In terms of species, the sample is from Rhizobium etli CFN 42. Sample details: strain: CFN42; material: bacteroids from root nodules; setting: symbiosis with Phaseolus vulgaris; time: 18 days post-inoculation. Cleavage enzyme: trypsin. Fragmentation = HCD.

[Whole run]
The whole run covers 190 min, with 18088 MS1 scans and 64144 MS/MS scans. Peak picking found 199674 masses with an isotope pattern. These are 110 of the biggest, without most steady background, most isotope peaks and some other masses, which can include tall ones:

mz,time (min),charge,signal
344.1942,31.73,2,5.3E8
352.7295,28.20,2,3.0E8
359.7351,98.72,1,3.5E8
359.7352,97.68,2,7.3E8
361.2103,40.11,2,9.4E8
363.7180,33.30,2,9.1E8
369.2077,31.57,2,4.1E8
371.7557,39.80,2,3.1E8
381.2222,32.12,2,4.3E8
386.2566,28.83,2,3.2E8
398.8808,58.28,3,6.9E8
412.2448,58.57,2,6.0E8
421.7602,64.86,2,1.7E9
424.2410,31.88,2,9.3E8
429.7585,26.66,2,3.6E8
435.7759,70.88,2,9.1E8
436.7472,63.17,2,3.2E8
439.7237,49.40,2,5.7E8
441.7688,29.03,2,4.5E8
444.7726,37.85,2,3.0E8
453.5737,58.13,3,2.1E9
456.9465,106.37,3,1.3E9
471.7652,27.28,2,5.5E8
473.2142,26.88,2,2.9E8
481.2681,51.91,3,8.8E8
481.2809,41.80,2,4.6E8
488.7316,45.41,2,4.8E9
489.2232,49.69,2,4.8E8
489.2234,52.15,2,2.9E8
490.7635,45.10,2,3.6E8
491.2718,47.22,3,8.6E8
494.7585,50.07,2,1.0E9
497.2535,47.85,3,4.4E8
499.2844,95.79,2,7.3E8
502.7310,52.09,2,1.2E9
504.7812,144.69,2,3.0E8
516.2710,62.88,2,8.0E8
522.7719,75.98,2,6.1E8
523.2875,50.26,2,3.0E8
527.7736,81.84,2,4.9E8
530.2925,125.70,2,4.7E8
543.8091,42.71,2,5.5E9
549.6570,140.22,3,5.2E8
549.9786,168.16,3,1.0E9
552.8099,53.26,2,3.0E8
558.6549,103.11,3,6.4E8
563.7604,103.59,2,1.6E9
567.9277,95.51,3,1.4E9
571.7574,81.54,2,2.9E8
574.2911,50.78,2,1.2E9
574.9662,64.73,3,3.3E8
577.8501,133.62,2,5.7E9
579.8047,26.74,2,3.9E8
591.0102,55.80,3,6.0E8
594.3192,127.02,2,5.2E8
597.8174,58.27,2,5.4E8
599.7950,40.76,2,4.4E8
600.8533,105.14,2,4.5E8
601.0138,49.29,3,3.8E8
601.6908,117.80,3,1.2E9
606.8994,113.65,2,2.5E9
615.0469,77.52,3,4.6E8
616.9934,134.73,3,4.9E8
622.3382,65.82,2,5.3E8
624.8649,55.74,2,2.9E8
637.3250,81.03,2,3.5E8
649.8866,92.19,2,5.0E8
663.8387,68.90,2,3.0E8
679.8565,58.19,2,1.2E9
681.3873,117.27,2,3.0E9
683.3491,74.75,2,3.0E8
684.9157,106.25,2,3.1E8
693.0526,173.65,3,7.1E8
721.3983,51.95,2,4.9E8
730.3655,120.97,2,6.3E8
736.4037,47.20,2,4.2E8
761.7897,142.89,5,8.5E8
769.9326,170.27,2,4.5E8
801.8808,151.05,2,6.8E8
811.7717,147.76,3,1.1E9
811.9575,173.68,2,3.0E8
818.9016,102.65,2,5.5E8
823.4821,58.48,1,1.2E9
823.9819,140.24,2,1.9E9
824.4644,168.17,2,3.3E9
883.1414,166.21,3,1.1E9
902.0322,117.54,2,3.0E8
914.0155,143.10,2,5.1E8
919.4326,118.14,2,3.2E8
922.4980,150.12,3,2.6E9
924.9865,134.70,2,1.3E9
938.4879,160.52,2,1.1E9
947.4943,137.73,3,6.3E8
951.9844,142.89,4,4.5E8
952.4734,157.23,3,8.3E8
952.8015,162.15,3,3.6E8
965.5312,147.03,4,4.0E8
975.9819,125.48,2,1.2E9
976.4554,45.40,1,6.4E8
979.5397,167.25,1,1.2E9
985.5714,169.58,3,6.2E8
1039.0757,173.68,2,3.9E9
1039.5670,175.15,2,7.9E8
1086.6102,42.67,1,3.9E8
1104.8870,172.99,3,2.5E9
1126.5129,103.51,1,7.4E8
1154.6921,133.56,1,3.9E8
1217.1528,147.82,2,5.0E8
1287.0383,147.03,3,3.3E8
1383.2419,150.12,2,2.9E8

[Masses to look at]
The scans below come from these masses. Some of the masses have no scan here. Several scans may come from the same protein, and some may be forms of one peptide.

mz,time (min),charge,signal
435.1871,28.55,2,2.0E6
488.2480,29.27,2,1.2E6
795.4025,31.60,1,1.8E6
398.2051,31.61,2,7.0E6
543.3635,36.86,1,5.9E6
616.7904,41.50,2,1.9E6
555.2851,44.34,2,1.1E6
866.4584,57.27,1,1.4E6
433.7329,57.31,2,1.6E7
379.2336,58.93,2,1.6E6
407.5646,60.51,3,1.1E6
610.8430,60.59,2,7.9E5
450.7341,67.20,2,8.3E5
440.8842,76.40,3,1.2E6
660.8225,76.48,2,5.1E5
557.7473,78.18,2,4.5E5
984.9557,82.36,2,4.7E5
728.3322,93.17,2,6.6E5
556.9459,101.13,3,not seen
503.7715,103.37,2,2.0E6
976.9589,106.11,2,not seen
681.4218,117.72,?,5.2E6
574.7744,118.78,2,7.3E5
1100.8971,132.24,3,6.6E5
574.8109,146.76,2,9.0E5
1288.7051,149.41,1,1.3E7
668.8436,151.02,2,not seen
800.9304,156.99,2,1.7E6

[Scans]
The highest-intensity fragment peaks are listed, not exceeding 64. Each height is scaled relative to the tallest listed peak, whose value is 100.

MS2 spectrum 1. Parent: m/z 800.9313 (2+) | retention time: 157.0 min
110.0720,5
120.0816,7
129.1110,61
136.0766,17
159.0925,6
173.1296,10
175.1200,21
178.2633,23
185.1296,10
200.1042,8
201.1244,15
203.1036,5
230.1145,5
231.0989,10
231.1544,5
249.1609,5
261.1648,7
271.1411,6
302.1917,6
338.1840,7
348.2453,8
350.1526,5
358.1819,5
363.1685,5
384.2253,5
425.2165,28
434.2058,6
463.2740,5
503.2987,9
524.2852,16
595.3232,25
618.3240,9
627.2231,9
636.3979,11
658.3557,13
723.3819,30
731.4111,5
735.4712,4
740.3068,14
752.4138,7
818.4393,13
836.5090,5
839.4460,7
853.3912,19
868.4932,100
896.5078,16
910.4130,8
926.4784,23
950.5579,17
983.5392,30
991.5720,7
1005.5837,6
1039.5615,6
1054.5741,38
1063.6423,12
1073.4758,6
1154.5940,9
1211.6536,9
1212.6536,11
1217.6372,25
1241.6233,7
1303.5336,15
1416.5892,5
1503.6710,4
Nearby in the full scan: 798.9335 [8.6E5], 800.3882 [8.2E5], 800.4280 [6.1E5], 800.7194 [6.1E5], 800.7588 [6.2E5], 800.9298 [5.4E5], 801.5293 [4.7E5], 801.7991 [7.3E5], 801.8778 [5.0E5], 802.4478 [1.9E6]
Fragment matches:
175.1200 y1 +R
658.3557 y6
868.4932 y8 +PL
1054.5741 y9 +W
1217.6372 y10 +Y
185.1296 b2 +IA
384.2253 b4 +AQ
926.4784 b8-NH3
271.1411 internal-AAQ
363.1685 internal-AQY
434.2058 internal-AAQY
136.0766 imm(Y)
159.0925 imm(W)
Possible peptides:
1. IAAQYWPLPELSGR 90%

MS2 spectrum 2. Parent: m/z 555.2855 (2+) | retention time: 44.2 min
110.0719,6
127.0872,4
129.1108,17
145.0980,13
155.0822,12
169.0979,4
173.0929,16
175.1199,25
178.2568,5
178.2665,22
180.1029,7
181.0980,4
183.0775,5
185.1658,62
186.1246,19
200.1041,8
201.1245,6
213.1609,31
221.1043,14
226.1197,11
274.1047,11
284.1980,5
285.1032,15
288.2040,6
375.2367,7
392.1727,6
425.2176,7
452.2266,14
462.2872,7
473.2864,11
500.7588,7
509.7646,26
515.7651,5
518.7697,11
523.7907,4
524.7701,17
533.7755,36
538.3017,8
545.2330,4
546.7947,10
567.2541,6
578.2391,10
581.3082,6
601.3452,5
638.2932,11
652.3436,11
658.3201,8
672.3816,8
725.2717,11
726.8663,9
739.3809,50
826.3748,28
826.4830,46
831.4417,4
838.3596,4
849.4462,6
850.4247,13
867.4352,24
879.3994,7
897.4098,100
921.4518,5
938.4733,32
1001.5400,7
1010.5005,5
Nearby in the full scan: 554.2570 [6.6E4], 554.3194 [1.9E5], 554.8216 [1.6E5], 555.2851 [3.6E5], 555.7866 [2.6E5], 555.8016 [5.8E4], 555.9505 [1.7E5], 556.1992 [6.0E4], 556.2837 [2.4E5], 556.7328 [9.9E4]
Fragment matches:
175.1199 y1 +R
452.2266 y3 +YN
567.2541 y4 +D
638.2932 y5 +A
826.3748 y7 +ST
897.4098 y8 +A
1010.5005 y9 +I
213.1609 b2 +VI
284.1980 b3 +A
879.3994 y8-H2O
185.1658 a2
Possible peptides:
1. VIASTADYNR 99%
Another precursor seems to contribute: ATAQSNYSLR/2 at m/z 555.78, with b2 173.0929, y2 288.2040, y3 375.2367, y4 538.3017, y5 652.3436, y6 739.3809, y7 867.4352, y8 938.4733

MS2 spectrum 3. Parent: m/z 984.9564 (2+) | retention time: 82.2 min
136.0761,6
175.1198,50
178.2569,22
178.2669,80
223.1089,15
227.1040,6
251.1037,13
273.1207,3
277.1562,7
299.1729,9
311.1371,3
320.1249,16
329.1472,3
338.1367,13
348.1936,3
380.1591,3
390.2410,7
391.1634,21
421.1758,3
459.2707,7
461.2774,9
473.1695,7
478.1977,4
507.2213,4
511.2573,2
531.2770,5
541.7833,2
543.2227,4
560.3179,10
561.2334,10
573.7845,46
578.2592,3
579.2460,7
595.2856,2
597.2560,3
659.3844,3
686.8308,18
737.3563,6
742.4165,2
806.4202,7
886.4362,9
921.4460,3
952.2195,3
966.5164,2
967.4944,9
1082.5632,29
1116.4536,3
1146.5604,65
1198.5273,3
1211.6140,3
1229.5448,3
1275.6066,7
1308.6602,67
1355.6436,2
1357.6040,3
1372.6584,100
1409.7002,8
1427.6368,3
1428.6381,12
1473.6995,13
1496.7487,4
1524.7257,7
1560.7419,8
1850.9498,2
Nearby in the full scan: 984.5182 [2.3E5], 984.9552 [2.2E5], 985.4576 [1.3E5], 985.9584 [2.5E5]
Fragment matches:
175.1198 y1 +R
459.2707 y4 +GNI
560.3179 y5 +T
659.3844 y6 +V
806.4202 y7 +M(+15.99)
921.4460 y8 +D
1146.5604 y10 +PQ
573.7845 y10²⁺
1275.6066 y11 +E
1372.6584 y12 +P
686.8308 y12²⁺
1473.6995 y13 +T
737.3563 y13²⁺
1560.7419 y14 +S
251.1037 b2 +SY
338.1367 b3 +S
597.2560 b6 +AST
1082.5632 y10-CH4SO
541.7833 y10-CH4SO²⁺
1211.6140 y11-CH4SO
1308.6602 y12-CH4SO
1355.6436 y12-NH3
1409.7002 y13-CH4SO
1496.7487 y14-CH4SO
320.1249 b3-H2O
391.1634 b4-H2O
478.1977 b5-H2O
579.2460 b6-H2O
223.1089 a2
227.1040 internal-PE
273.1207 internal-TGN
136.0761 imm(Y)
Possible peptides:
1. SYSASTPEPQDM(+15.99)VTGNIR 99%

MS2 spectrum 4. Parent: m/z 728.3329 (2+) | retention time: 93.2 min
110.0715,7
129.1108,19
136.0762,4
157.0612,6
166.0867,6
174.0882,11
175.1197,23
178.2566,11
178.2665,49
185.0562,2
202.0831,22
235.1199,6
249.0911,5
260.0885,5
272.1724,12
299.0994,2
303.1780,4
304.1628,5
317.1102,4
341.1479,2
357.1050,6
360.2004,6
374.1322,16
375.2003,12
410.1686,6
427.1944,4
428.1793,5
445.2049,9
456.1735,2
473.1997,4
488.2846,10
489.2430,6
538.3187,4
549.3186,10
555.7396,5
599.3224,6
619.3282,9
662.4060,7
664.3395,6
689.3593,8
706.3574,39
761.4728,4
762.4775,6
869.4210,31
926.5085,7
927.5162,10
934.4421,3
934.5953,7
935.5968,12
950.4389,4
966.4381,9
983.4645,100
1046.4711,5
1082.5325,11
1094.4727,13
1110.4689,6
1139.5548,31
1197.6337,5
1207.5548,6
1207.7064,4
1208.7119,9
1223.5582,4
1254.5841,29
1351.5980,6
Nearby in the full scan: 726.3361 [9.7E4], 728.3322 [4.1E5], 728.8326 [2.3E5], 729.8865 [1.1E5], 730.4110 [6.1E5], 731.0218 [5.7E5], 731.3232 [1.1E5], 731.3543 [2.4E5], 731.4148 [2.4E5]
Fragment matches:
175.1197 y1 +R
304.1628 y2 +E
375.2003 y3 +A
488.2846 y4 +L
619.3282 y5 +M
706.3574 y6 +S
869.4210 y7 +Y
983.4645 y8 +N
1082.5325 y9 +V
1139.5548 y10 +G
1254.5841 y11 +D
202.0831 b2 +NS
317.1102 b3 +D
374.1322 b4 +G
473.1997 b5 +V
966.4381 y8-NH3
185.0562 b2-NH3
299.0994 b3-H2O
357.1050 b4-NH3
456.1735 b5-NH3
174.0882 a2
445.2049 a5
260.0885 internal-SDG
136.0762 imm(Y)
Possible peptides:
1. NSDGVNYSMLAER 99%

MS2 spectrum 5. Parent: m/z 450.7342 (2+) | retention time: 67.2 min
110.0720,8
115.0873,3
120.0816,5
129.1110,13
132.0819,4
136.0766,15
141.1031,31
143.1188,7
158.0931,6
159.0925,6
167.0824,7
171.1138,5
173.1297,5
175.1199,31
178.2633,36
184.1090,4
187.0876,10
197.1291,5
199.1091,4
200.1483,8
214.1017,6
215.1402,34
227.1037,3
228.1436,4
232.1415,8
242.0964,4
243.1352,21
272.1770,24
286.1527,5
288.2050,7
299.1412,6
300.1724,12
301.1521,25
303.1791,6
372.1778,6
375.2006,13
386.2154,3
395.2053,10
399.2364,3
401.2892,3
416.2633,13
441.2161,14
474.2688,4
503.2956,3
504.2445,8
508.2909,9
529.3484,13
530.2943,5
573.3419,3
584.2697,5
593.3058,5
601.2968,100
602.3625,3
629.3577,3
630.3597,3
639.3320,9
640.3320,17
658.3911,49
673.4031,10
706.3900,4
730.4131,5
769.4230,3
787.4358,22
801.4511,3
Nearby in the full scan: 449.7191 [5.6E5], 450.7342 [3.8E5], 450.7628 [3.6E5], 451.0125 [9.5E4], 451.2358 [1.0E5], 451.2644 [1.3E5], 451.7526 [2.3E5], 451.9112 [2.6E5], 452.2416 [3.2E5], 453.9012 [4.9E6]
Fragment matches:
175.1199 y1 +R
375.2006 y3 +AE
504.2445 y4 +E
601.2968 y5 +P
301.1521 y5²⁺
300.1724 b2 +LW
158.0931 y1-NH3
286.1527 y2-H2O
584.2697 y5-NH3
272.1770 a2
159.0925 imm(W)
Possible peptides:
1. LWPEAER 55%

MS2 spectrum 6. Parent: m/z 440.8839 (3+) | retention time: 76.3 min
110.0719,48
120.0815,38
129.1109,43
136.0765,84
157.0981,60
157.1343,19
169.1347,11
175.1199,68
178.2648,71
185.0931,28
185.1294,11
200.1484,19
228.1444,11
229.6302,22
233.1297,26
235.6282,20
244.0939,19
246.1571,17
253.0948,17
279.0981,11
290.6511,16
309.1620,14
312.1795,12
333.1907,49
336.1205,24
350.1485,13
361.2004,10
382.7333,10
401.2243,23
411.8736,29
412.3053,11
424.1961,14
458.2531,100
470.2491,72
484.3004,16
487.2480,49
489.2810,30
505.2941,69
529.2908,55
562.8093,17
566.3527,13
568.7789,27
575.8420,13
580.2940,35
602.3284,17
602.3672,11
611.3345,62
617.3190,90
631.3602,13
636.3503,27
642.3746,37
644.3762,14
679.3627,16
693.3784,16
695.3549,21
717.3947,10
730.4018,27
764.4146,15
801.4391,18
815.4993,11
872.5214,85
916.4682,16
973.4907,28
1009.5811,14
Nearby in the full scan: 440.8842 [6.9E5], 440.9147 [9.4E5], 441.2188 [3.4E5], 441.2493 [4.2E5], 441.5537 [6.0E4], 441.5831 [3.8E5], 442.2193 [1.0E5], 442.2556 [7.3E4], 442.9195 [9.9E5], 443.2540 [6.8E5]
Fragment matches:
175.1199 y1 +R
246.1571 y2 +A
333.1907 y3 +S
470.2491 y4 +H
235.6282 y4²⁺
617.3190 y5 +F
309.1620 y5²⁺
730.4018 y6 +L
801.4391 y7 +A
401.2243 y7²⁺
916.4682 y8 +D
973.4907 y9 +G
487.2480 y9²⁺
568.7789 y10²⁺ +Y
411.8736 y11³⁺ +P
185.0931 b2 +SP
228.1444 y2-H2O
157.0981 a2
157.1343 internal-AL-CO
185.1294 internal-AL
244.0939 internal-GDA
336.1205 internal-YGD
110.0719 imm(H)
120.0815 imm(F)
136.0765 imm(Y)
Possible peptides:
1. SPYGDALFHSAR 99%

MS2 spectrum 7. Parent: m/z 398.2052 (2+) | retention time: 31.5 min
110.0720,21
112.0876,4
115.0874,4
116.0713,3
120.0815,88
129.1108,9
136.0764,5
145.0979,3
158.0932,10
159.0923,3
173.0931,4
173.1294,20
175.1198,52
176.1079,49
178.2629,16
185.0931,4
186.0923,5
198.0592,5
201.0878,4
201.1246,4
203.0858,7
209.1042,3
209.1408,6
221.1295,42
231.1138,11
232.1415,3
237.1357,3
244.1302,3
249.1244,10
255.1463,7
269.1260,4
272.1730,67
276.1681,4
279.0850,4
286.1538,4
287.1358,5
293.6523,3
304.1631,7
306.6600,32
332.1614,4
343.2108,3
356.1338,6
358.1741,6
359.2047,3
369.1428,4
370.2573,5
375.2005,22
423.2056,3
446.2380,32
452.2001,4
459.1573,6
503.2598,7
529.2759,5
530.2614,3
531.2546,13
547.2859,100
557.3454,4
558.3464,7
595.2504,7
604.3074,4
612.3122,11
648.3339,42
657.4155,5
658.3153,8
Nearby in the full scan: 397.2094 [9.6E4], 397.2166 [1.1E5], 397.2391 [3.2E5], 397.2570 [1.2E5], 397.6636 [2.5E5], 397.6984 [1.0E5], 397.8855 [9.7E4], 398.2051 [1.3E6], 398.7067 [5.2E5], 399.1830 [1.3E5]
Fragment matches:
175.1198 y1 +R
304.1631 y2 +E
375.2005 y3 +A
446.2380 y4 +A
547.2859 y5 +T
648.3339 y6 +T
249.1244 b2 +FT
158.0932 y1-NH3
286.1538 y2-H2O
287.1358 y2-NH3
358.1741 y3-NH3
529.2759 y5-H2O
530.2614 y5-NH3
231.1138 b2-H2O
332.1614 b3-H2O
221.1295 a2
145.0979 internal-TA-CO
173.0931 internal-TA
201.0878 internal-AE
244.1302 internal-TAA
112.0876 imm(R-NH3)
120.0815 imm(F)
Possible peptides:
1. FTTAAER 99%

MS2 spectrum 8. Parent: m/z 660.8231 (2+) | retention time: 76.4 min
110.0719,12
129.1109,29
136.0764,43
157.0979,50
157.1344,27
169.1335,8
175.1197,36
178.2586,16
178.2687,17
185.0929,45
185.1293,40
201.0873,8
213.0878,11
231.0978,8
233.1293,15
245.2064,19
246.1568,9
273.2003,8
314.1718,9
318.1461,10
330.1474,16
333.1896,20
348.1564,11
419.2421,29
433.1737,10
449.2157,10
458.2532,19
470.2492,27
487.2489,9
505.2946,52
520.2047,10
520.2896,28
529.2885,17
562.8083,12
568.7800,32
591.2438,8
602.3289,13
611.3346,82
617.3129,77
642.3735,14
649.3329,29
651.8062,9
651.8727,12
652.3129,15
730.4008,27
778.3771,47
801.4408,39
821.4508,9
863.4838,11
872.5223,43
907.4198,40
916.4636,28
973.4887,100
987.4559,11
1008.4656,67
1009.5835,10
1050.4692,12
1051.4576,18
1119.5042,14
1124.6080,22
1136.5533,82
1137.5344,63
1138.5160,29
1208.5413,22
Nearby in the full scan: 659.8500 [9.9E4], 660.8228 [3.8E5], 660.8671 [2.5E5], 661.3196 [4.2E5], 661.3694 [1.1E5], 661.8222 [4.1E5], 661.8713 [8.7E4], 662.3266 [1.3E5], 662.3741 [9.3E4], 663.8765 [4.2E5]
The same neutral mass as scan 6, at another charge and at about the same time. Shared peaks include that scan's y4, y5, y6, y7, y8, y9, y9²⁺ and y10²⁺.
Fragment matches:
175.1197 y1 +R
246.1568 y2 +A
333.1896 y3 +S
470.2492 y4 +H
617.3129 y5 +F
730.4008 y6 +L
801.4408 y7 +A
916.4636 y8 +D
973.4887 y9 +G
487.2489 y9²⁺
1136.5533 y10 +Y
568.7800 y10²⁺
185.0929 b2 +SP
348.1564 b3 +Y
520.2047 b5 +GD
591.2438 b6 +A
330.1474 b3-H2O
157.0979 a2
652.3129 precursor-NH3²⁺
318.1461 internal-PYG
433.1737 internal-PYGD
110.0719 imm(H)
136.0764 imm(Y)
Possible peptides:
1. SPYGDALFHSAR 99%
Another precursor seems to contribute: LAETEEETPFR/2 at m/z 661.32, with b2 185.1293, b3 314.1718, y3 419.2421, y4 520.2896, y5 649.3329, y6 778.3771, y7 907.4198, y8 1008.4656, y10 1208.5413

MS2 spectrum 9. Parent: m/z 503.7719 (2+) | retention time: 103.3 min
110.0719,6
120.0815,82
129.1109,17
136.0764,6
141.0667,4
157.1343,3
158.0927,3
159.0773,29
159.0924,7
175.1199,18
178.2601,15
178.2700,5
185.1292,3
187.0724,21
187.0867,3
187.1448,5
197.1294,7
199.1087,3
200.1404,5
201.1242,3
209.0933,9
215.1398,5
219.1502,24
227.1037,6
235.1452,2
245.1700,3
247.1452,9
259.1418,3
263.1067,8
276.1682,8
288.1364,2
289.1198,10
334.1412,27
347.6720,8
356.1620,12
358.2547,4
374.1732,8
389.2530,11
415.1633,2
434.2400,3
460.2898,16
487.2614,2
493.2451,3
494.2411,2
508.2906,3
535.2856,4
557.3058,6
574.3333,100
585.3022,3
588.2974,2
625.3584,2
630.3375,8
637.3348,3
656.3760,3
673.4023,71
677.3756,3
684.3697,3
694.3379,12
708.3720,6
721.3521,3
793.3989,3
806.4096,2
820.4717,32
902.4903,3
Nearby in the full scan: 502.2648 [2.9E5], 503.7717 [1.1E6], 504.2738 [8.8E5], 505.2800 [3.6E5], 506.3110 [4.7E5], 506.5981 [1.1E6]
Fragment matches:
175.1199 y1 +R
276.1682 y2 +T
389.2530 y3 +L
460.2898 y4 +A
574.3333 y5 +N
673.4023 y6 +V
820.4717 y7 +F
187.0724 b2 +DA
334.1412 b3 +F
158.0927 y1-NH3
259.1418 y2-NH3
557.3058 y5-NH3
656.3760 y6-NH3
159.0773 a2
157.1343 internal-AL-CO
185.1292 internal-AL
187.1448 internal-LT-CO
197.1294 internal-LT-H2O
215.1398 internal-LT
219.1502 internal-FV-CO
247.1452 internal-FV
120.0815 imm(F)
Possible peptides:
1. DAFVNALTR 99%

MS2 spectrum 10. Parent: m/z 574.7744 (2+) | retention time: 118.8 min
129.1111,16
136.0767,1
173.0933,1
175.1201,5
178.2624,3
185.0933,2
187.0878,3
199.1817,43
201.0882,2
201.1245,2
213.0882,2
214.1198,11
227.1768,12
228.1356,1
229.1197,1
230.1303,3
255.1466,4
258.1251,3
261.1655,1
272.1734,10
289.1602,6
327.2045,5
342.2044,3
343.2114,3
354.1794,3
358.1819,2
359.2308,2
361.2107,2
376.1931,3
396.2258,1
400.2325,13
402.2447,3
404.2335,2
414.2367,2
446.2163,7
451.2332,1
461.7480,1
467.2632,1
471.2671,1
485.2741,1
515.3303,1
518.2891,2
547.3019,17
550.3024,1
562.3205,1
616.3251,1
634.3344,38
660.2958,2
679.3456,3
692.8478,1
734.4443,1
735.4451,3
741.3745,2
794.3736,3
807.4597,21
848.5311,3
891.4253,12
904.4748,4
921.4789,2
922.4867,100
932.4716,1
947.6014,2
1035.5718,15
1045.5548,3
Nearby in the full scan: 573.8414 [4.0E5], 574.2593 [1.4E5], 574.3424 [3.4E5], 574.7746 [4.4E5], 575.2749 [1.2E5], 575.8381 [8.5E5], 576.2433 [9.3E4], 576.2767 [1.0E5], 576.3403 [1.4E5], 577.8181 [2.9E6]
Fragment matches:
175.1201 y1 +R
451.2332 y3 +FE
550.3024 y4 +V
679.3456 y5 +E
794.3736 y6 +D
891.4253 y7 +P
446.2163 y7²⁺
258.1251 b2 +AW
230.1303 a2
Possible peptides:
1. AWPDEVFER 90%

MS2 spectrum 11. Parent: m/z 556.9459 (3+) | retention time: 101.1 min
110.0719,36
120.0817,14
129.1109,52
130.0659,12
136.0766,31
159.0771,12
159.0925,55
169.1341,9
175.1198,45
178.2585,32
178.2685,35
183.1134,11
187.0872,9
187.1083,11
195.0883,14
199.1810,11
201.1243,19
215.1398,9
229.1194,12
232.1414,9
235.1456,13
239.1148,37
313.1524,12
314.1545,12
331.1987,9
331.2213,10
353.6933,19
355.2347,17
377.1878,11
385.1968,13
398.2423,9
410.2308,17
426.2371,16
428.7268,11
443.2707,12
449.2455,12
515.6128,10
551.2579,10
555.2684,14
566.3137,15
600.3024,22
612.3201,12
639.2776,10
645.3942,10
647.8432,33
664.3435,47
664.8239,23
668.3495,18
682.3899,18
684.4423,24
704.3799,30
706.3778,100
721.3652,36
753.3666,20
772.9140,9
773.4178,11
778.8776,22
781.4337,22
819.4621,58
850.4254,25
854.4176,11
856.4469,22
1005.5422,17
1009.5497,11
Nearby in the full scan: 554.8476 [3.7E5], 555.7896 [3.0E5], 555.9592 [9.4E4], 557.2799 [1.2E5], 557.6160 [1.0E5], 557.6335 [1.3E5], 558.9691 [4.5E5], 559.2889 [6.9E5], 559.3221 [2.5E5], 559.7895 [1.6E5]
Fragment matches:
175.1198 y1 +R
232.1414 y2 +G
555.2684 y5 +DAH
668.3495 y6 +I
781.4337 y7 +L
1009.5497 y9 +DI
612.3201 y11²⁺ +DV
110.0719 imm(H)
Possible peptides:
1. ETAGSDVDILIDAHGR 80%

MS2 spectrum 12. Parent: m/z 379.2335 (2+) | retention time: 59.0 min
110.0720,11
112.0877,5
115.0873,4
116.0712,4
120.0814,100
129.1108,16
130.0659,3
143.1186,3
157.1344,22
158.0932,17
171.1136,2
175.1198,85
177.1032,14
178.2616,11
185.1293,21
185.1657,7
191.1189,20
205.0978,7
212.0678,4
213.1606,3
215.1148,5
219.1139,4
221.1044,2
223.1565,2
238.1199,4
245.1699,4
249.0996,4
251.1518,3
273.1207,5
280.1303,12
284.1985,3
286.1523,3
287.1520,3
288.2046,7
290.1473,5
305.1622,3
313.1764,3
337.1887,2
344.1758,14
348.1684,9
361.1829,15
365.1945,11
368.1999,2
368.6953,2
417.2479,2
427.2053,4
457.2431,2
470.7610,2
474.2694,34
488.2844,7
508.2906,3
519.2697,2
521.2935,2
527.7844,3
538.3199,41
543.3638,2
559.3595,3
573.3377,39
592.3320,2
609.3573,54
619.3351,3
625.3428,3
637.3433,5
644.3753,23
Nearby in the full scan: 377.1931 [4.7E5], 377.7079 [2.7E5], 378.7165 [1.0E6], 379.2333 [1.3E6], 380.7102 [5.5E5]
Fragment matches:
175.1198 y1 +R
290.1473 y2 +D
361.1829 y3 +A
474.2694 y4 +L
573.3377 y5 +V
644.3753 y6 +A
185.1293 b2 +LA
284.1985 b3 +V
158.0932 y1-NH3
273.1207 y2-NH3
457.2431 y4-NH3
157.1344 a2
112.0877 imm(R-NH3)
Possible peptides:
1. LAVLADR 95%

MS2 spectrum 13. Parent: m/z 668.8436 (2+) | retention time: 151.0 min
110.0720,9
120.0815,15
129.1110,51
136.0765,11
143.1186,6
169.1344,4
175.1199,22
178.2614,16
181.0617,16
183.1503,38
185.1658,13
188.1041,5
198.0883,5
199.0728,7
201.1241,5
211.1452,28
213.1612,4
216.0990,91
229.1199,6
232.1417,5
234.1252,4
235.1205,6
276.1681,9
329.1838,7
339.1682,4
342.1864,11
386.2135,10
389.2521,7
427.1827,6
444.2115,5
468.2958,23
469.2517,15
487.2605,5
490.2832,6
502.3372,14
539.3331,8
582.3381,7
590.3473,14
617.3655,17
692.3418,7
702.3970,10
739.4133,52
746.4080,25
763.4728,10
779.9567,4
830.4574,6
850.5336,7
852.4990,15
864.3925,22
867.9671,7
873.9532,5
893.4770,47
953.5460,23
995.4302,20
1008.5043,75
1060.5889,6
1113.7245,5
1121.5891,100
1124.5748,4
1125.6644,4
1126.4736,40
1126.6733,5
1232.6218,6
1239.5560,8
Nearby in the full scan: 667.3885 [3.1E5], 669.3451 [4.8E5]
Fragment matches:
175.1199 y1 +R
276.1681 y2 +T
389.2521 y3 +I
502.3372 y4 +L
617.3655 y5 +D
746.4080 y6 +E
893.4770 y7 +F
1008.5043 y8 +D
1121.5891 y9 +L
216.0990 b2 +SQ
329.1838 b3 +L
444.2115 b4 +D
1232.6218 y10-NH3
198.0883 b2-H2O
199.0728 b2-NH3
427.1827 b4-NH3
188.1041 a2
201.1241 internal-LD-CO
229.1199 internal-LD
120.0815 imm(F)
Possible peptides:
1. SQLDFEDLITR 99%

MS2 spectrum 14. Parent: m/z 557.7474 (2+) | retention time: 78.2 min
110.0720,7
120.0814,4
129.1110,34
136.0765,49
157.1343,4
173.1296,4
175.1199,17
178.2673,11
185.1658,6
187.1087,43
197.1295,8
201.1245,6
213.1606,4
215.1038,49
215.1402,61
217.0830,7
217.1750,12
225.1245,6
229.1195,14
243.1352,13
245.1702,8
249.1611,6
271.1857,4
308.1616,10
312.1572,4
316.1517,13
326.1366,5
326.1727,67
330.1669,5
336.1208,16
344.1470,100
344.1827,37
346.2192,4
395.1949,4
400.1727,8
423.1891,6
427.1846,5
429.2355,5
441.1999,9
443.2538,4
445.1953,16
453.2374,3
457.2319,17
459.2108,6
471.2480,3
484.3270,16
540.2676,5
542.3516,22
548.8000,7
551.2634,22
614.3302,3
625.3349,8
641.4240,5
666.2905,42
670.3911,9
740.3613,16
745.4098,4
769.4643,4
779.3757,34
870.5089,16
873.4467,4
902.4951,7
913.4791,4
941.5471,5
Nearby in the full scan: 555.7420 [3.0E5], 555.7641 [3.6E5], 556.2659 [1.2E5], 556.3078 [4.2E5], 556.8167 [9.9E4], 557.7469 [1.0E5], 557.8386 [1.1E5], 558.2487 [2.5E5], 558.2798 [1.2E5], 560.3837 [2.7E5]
Fragment matches:
175.1199 y1 +R
551.2634 y5
666.2905 y6 +D
779.3757 y7 +L
336.1208 b3 +DGY
136.0765 imm(Y)
Possible peptides:
1. DGYLDGSMTR 75%

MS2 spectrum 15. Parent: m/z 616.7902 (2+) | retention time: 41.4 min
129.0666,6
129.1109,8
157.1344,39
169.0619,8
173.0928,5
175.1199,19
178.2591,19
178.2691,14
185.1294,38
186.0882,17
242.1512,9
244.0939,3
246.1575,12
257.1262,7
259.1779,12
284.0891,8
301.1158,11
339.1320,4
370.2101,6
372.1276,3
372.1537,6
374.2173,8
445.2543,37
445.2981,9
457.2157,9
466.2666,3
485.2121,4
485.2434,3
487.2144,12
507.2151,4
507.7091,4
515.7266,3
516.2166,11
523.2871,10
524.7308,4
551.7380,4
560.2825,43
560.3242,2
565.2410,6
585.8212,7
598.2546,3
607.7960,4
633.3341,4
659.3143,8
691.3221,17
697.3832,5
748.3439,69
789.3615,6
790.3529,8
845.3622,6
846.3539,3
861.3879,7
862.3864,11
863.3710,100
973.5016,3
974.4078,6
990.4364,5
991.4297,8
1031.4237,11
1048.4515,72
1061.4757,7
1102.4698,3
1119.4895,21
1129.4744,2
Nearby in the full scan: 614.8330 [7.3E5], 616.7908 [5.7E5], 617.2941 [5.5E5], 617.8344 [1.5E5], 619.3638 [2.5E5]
Fragment matches: -
Possible peptides: none found

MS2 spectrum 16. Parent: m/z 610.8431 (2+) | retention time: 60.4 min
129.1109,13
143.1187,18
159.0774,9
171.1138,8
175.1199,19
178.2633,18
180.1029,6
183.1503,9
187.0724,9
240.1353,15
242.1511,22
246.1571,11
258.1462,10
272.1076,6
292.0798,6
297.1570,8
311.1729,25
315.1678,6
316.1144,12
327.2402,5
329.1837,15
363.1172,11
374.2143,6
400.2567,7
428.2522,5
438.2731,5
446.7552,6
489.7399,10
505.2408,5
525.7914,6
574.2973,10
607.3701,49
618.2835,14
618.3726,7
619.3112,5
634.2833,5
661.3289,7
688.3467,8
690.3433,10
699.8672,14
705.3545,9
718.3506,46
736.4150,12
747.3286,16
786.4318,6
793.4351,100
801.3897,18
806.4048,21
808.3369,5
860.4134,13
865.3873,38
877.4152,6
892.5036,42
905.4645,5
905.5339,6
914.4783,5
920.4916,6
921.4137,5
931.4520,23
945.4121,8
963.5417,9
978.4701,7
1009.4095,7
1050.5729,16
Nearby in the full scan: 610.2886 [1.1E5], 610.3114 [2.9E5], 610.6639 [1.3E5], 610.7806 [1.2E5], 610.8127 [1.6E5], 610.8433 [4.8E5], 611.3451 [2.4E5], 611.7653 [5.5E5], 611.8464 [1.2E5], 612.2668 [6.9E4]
Fragment matches:
175.1199 y1 +R
607.3701 y5
736.4150 y6 +E
793.4351 y7 +G
892.5036 y8 +V
446.7552 y8²⁺
963.5417 y9 +A
1050.5729 y10 +S
525.7914 y10²⁺
171.1138 b2 +GL
258.1462 b3 +S
329.1837 b4 +A
428.2522 b5 +V
240.1353 b3-H2O
311.1729 b4-H2O
143.1187 a2
400.2567 a5
159.0774 internal-SA
187.0724 internal-GE
315.1678 internal-SAVG
Possible peptides:
1. GLSAVGEPVVHR 99%
Another precursor seems to contribute: MC(+57.02)ALEGAEDAR/2 at m/z 611.77, with y2 246.1571, b2 292.0798, b3 363.1172, y6 618.2835, y7 747.3286, y8 860.4134, y9 931.4520

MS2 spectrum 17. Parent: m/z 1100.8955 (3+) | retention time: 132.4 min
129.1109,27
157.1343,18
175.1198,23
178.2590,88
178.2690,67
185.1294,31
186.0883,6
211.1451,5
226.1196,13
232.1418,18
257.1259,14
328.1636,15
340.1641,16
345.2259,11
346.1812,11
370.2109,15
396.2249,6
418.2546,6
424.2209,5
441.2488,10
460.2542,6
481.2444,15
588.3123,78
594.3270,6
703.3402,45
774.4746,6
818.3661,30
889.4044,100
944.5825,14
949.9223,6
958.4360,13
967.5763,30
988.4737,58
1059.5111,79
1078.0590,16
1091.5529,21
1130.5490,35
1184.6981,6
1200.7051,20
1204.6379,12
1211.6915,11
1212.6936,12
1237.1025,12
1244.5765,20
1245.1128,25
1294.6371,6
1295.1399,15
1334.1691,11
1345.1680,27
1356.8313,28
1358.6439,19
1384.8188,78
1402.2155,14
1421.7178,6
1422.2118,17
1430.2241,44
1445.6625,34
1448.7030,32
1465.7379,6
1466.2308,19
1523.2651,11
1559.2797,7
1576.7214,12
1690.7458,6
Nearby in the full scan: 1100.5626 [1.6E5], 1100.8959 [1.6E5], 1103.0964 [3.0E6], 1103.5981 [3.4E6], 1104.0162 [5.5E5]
Fragment matches: -
Possible peptides: no peptide assigned

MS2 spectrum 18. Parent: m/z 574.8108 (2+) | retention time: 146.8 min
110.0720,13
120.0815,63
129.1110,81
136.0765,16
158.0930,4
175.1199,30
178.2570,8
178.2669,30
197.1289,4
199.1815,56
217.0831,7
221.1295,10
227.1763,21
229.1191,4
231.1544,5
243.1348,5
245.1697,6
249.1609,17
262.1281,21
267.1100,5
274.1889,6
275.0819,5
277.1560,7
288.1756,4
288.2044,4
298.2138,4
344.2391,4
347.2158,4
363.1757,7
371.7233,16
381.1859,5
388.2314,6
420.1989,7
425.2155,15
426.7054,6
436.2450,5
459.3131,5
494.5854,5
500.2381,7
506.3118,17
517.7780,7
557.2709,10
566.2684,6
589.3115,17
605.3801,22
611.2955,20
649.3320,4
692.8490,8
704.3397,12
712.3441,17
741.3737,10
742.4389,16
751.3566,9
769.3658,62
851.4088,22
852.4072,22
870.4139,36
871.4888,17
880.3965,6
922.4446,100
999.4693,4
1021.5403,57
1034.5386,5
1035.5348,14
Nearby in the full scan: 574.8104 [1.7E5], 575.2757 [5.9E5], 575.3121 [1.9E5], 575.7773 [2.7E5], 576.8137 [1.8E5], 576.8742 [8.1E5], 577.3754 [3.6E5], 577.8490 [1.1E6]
Fragment matches:
175.1199 y1 +R
274.1889 y2 +V
589.3115 y4 +WE
704.3397 y5 +D
851.4088 y6 +F
922.4446 y7 +A
1035.5348 y8 +I
227.1763 b2 +II
298.2138 b3 +A
158.0930 y1-NH3
199.1815 a2
120.0815 imm(F)
852.4072 y6 M+1
Possible peptides:
1. IIAFDWEVR 99%

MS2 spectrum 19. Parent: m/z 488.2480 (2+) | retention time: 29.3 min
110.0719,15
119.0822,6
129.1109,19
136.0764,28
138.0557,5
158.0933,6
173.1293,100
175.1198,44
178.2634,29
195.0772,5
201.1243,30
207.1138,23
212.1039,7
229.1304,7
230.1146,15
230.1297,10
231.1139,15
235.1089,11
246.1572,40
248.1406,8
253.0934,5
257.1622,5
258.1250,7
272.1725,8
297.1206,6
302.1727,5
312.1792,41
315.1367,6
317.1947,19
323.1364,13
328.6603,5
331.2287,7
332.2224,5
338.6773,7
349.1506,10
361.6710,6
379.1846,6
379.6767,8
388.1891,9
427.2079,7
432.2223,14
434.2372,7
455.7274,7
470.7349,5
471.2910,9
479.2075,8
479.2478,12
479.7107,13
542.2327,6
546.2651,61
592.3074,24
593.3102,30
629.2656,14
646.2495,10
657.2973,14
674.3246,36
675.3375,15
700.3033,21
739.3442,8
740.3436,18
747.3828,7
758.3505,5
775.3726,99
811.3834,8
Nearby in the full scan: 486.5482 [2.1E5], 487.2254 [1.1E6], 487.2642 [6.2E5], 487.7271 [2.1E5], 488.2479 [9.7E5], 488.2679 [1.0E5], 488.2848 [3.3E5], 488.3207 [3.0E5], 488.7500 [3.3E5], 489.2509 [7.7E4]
Fragment matches:
175.1198 y1 +R
246.1572 y2 +A
317.1947 y3 +A
432.2223 y4 +D
546.2651 y5 +N
674.3246 y6 +Q
775.3726 y7 +T
388.1891 y7²⁺
201.1243 b2 +SL
302.1727 b3 +T
158.0933 y1-NH3
229.1304 y2-NH3
657.2973 y6-NH3
328.6603 y6-H2O²⁺
758.3505 y7-NH3
379.1846 y7-H2O²⁺
379.6767 y7-NH3²⁺
173.1293 a2
479.2478 precursor-H2O²⁺
212.1039 internal-TQ-H2O
230.1146 internal-TQ
Possible peptides:
1. SLTQNDAAR 99%

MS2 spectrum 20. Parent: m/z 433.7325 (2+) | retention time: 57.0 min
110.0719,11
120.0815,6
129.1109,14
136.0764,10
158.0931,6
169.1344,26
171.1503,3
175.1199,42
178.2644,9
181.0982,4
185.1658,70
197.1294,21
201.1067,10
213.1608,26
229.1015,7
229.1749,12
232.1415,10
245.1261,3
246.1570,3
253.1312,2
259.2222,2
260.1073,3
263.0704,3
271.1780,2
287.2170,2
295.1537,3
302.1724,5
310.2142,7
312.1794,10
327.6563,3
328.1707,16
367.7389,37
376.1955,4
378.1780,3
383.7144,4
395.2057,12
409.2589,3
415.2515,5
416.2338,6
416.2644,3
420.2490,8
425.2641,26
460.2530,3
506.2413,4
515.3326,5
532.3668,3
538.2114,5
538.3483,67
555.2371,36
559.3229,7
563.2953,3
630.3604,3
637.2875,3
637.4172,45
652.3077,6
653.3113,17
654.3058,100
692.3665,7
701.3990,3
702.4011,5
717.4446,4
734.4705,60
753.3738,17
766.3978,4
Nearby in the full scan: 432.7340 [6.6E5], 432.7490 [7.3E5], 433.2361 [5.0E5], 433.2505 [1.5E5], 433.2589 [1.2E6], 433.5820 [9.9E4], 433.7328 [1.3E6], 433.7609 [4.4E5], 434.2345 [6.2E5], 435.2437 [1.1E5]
Fragment matches:
175.1199 y1 +R
395.2057 y3 +GY
555.2371 y4 +C(+57.02)
654.3058 y5 +V
327.6563 y5²⁺
753.3738 y6 +V
213.1608 b2 +LV
158.0931 y1-NH3
378.1780 y3-NH3
538.2114 y4-NH3
185.1658 a2
136.0764 imm(Y)
Possible peptides:
1. LVVC(+57.02)GYR 90%

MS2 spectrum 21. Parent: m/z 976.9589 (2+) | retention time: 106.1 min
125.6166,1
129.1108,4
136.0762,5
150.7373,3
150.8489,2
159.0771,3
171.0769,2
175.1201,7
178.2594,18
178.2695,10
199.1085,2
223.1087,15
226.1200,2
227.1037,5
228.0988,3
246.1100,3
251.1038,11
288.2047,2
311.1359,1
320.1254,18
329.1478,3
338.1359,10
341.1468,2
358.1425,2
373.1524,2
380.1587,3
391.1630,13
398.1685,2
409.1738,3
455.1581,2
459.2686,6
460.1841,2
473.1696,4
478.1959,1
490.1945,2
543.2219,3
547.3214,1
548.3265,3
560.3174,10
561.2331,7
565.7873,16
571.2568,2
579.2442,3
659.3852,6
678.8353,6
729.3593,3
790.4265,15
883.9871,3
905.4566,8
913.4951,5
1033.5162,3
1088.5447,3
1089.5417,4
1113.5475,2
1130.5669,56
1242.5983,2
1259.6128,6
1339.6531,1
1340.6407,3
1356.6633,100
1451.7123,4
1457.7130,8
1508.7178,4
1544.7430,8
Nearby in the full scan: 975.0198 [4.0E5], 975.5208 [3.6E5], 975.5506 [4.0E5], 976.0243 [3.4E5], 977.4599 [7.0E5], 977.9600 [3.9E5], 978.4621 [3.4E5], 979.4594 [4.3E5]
Against scan 3, this peptide measures about 16.00 Da lighter. Shared peaks include scan 3's b2, b3, y1, y4, y5 and y6. Moved by the same mass, divided by the ion's charge: that scan's y7 to 790.4265, y8 to 905.4566, y10 to 1130.5669, y10²⁺ to 565.7873, y11 to 1259.6128.
Fragment matches:
175.1201 y1 +R
288.2047 y2 +I
459.2686 y4 +GN
560.3174 y5 +T
659.3852 y6 +V
790.4265 y7 +M
905.4566 y8 +D
1033.5162 y9 +Q
1130.5669 y10 +P
565.7873 y10²⁺
1259.6128 y11 +E
1356.6633 y12 +P
678.8353 y12²⁺
1457.7130 y13 +T
729.3593 y13²⁺
1544.7430 y14 +S
251.1038 b2 +SY
338.1359 b3 +S
409.1738 b4 +A
1113.5475 y10-NH3
320.1254 b3-H2O
391.1630 b4-H2O
478.1959 b5-H2O
579.2442 b6-H2O
223.1087 a2
159.0771 internal-SA
199.1085 internal-TP
226.1200 internal-PQ
227.1037 internal-PE
228.0988 internal-SAS-H2O
246.1100 internal-SAS
341.1468 internal-PQD
571.2568 internal-PQDMV
136.0762 imm(Y)
Possible peptides:
1. SYSASTPEPQDMVTGNIR 99%

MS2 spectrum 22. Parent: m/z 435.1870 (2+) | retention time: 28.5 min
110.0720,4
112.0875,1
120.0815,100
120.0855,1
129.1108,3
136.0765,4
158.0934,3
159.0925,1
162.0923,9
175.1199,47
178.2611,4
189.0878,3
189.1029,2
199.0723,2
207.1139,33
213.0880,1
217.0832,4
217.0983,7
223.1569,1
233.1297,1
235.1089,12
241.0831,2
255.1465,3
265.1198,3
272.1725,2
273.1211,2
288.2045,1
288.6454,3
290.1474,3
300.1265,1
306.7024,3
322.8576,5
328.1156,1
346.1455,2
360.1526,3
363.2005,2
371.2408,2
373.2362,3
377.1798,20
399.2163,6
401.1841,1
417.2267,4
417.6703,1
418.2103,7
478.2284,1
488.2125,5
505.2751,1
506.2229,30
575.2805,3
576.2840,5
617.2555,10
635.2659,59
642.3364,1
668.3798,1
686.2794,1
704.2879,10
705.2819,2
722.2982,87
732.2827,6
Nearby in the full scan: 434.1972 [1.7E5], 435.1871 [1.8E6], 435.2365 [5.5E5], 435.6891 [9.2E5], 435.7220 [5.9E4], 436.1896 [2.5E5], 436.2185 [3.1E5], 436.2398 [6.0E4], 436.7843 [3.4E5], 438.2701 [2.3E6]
Fragment matches:
175.1199 y1 +R
290.1474 y2 +D
377.1798 y3 +S
506.2229 y4 +E
635.2659 y5 +E
722.2982 y6 +S
235.1089 b2 +FS
158.0934 y1-NH3
273.1211 y2-NH3
360.1526 y3-NH3
488.2125 y4-H2O
617.2555 y5-H2O
704.2879 y6-H2O
217.0983 b2-H2O
346.1455 b3-H2O
207.1139 a2
189.0878 internal-SE-CO
199.0723 internal-SE-H2O
217.0832 internal-SE
112.0875 imm(R-NH3)
120.0815 imm(F)
Possible peptides:
1. FSEESDR 99%

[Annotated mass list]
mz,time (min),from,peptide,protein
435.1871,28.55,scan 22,FSEESDR,DNA 3'-5' helicase (A0AAN1BBR0)
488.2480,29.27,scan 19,SLTQNDAAR,DNA 3'-5' helicase (A0AAN1BBR0)
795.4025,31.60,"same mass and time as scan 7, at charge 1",FTTAAER,DNA 3'-5' helicase (A0AAN1BBR0)
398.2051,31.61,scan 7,FTTAAER,DNA 3'-5' helicase (A0AAN1BBR0)
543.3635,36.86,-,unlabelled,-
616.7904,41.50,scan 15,unlabelled,-
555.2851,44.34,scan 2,VIASTADYNR,Hypothetical conserved protein (Q2KD63)
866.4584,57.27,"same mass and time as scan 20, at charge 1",LVVC(+57.02)GYR,DNA 3'-5' helicase (A0AAN1BBR0)
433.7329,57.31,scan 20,LVVC(+57.02)GYR,DNA 3'-5' helicase (A0AAN1BBR0)
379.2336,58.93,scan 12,LAVLADR,DNA 3'-5' helicase (A0AAN1BBR0)
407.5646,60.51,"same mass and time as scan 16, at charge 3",GLSAVGEPVVHR,DNA 3'-5' helicase (A0AAN1BBR0)
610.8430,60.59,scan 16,GLSAVGEPVVHR,DNA 3'-5' helicase (A0AAN1BBR0)
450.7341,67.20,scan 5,LWPEAER (uncertain),"DNA 3'-5' helicase (A0AAN1BBR0), if the peptide is right"
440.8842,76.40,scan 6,SPYGDALFHSAR,Hypothetical conserved protein (Q2KD63)
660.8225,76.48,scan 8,SPYGDALFHSAR,Hypothetical conserved protein (Q2KD63)
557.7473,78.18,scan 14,DGYLDGSMTR (uncertain),"Hypothetical conserved protein (Q2K097), if the peptide is right"
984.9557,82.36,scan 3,SYSASTPEPQDM(+15.99)VTGNIR,Hypothetical conserved protein (Q2K041)
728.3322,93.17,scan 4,NSDGVNYSMLAER,Hypothetical conserved protein (Q2KD63)
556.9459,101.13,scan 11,ETAGSDVDILIDAHGR (uncertain),"Hypothetical conserved protein (Q2K097), if the peptide is right"
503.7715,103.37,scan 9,DAFVNALTR,DNA 3'-5' helicase (A0AAN1BBR0)
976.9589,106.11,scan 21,SYSASTPEPQDMVTGNIR,Hypothetical conserved protein (Q2K041)
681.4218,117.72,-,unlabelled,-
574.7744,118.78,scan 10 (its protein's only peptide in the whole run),AWPDEVFER,ureF (rests on one peptide)
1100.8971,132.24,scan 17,unlabelled,-
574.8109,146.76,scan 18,IIAFDWEVR,Hypothetical conserved protein (Q2K041)
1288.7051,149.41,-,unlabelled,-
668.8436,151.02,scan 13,SQLDFEDLITR,DNA 3'-5' helicase (A0AAN1BBR0)
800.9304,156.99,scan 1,IAAQYWPLPELSGR,DNA 3'-5' helicase (A0AAN1BBR0)

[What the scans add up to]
- Scans 1, 7, 9, 12, 13, 16, 19, 20 and 22: 9 peptides of DNA 3'-5' helicase (NXC12_CH00026, A0AAN1BBR0). These scans cover residues 221-227, 250-263, 381-391, 473-479, 522-533, 615-623, 859-867, 891-897 and 1104-1110 of its 1183 residues. Scan 5 may belong here too.
- Scans 2, 4, 6 and 8: 3 peptides of Hypothetical conserved protein (RHE_CH00401, Q2KD63). These scans cover residues 19-30, 86-98 and 128-137 of its 221 residues.
- Scans 3, 18 and 21: 2 peptides of Hypothetical conserved protein (RHE_PE00046, Q2K041). These scans cover residues 55-81 of its 159 residues.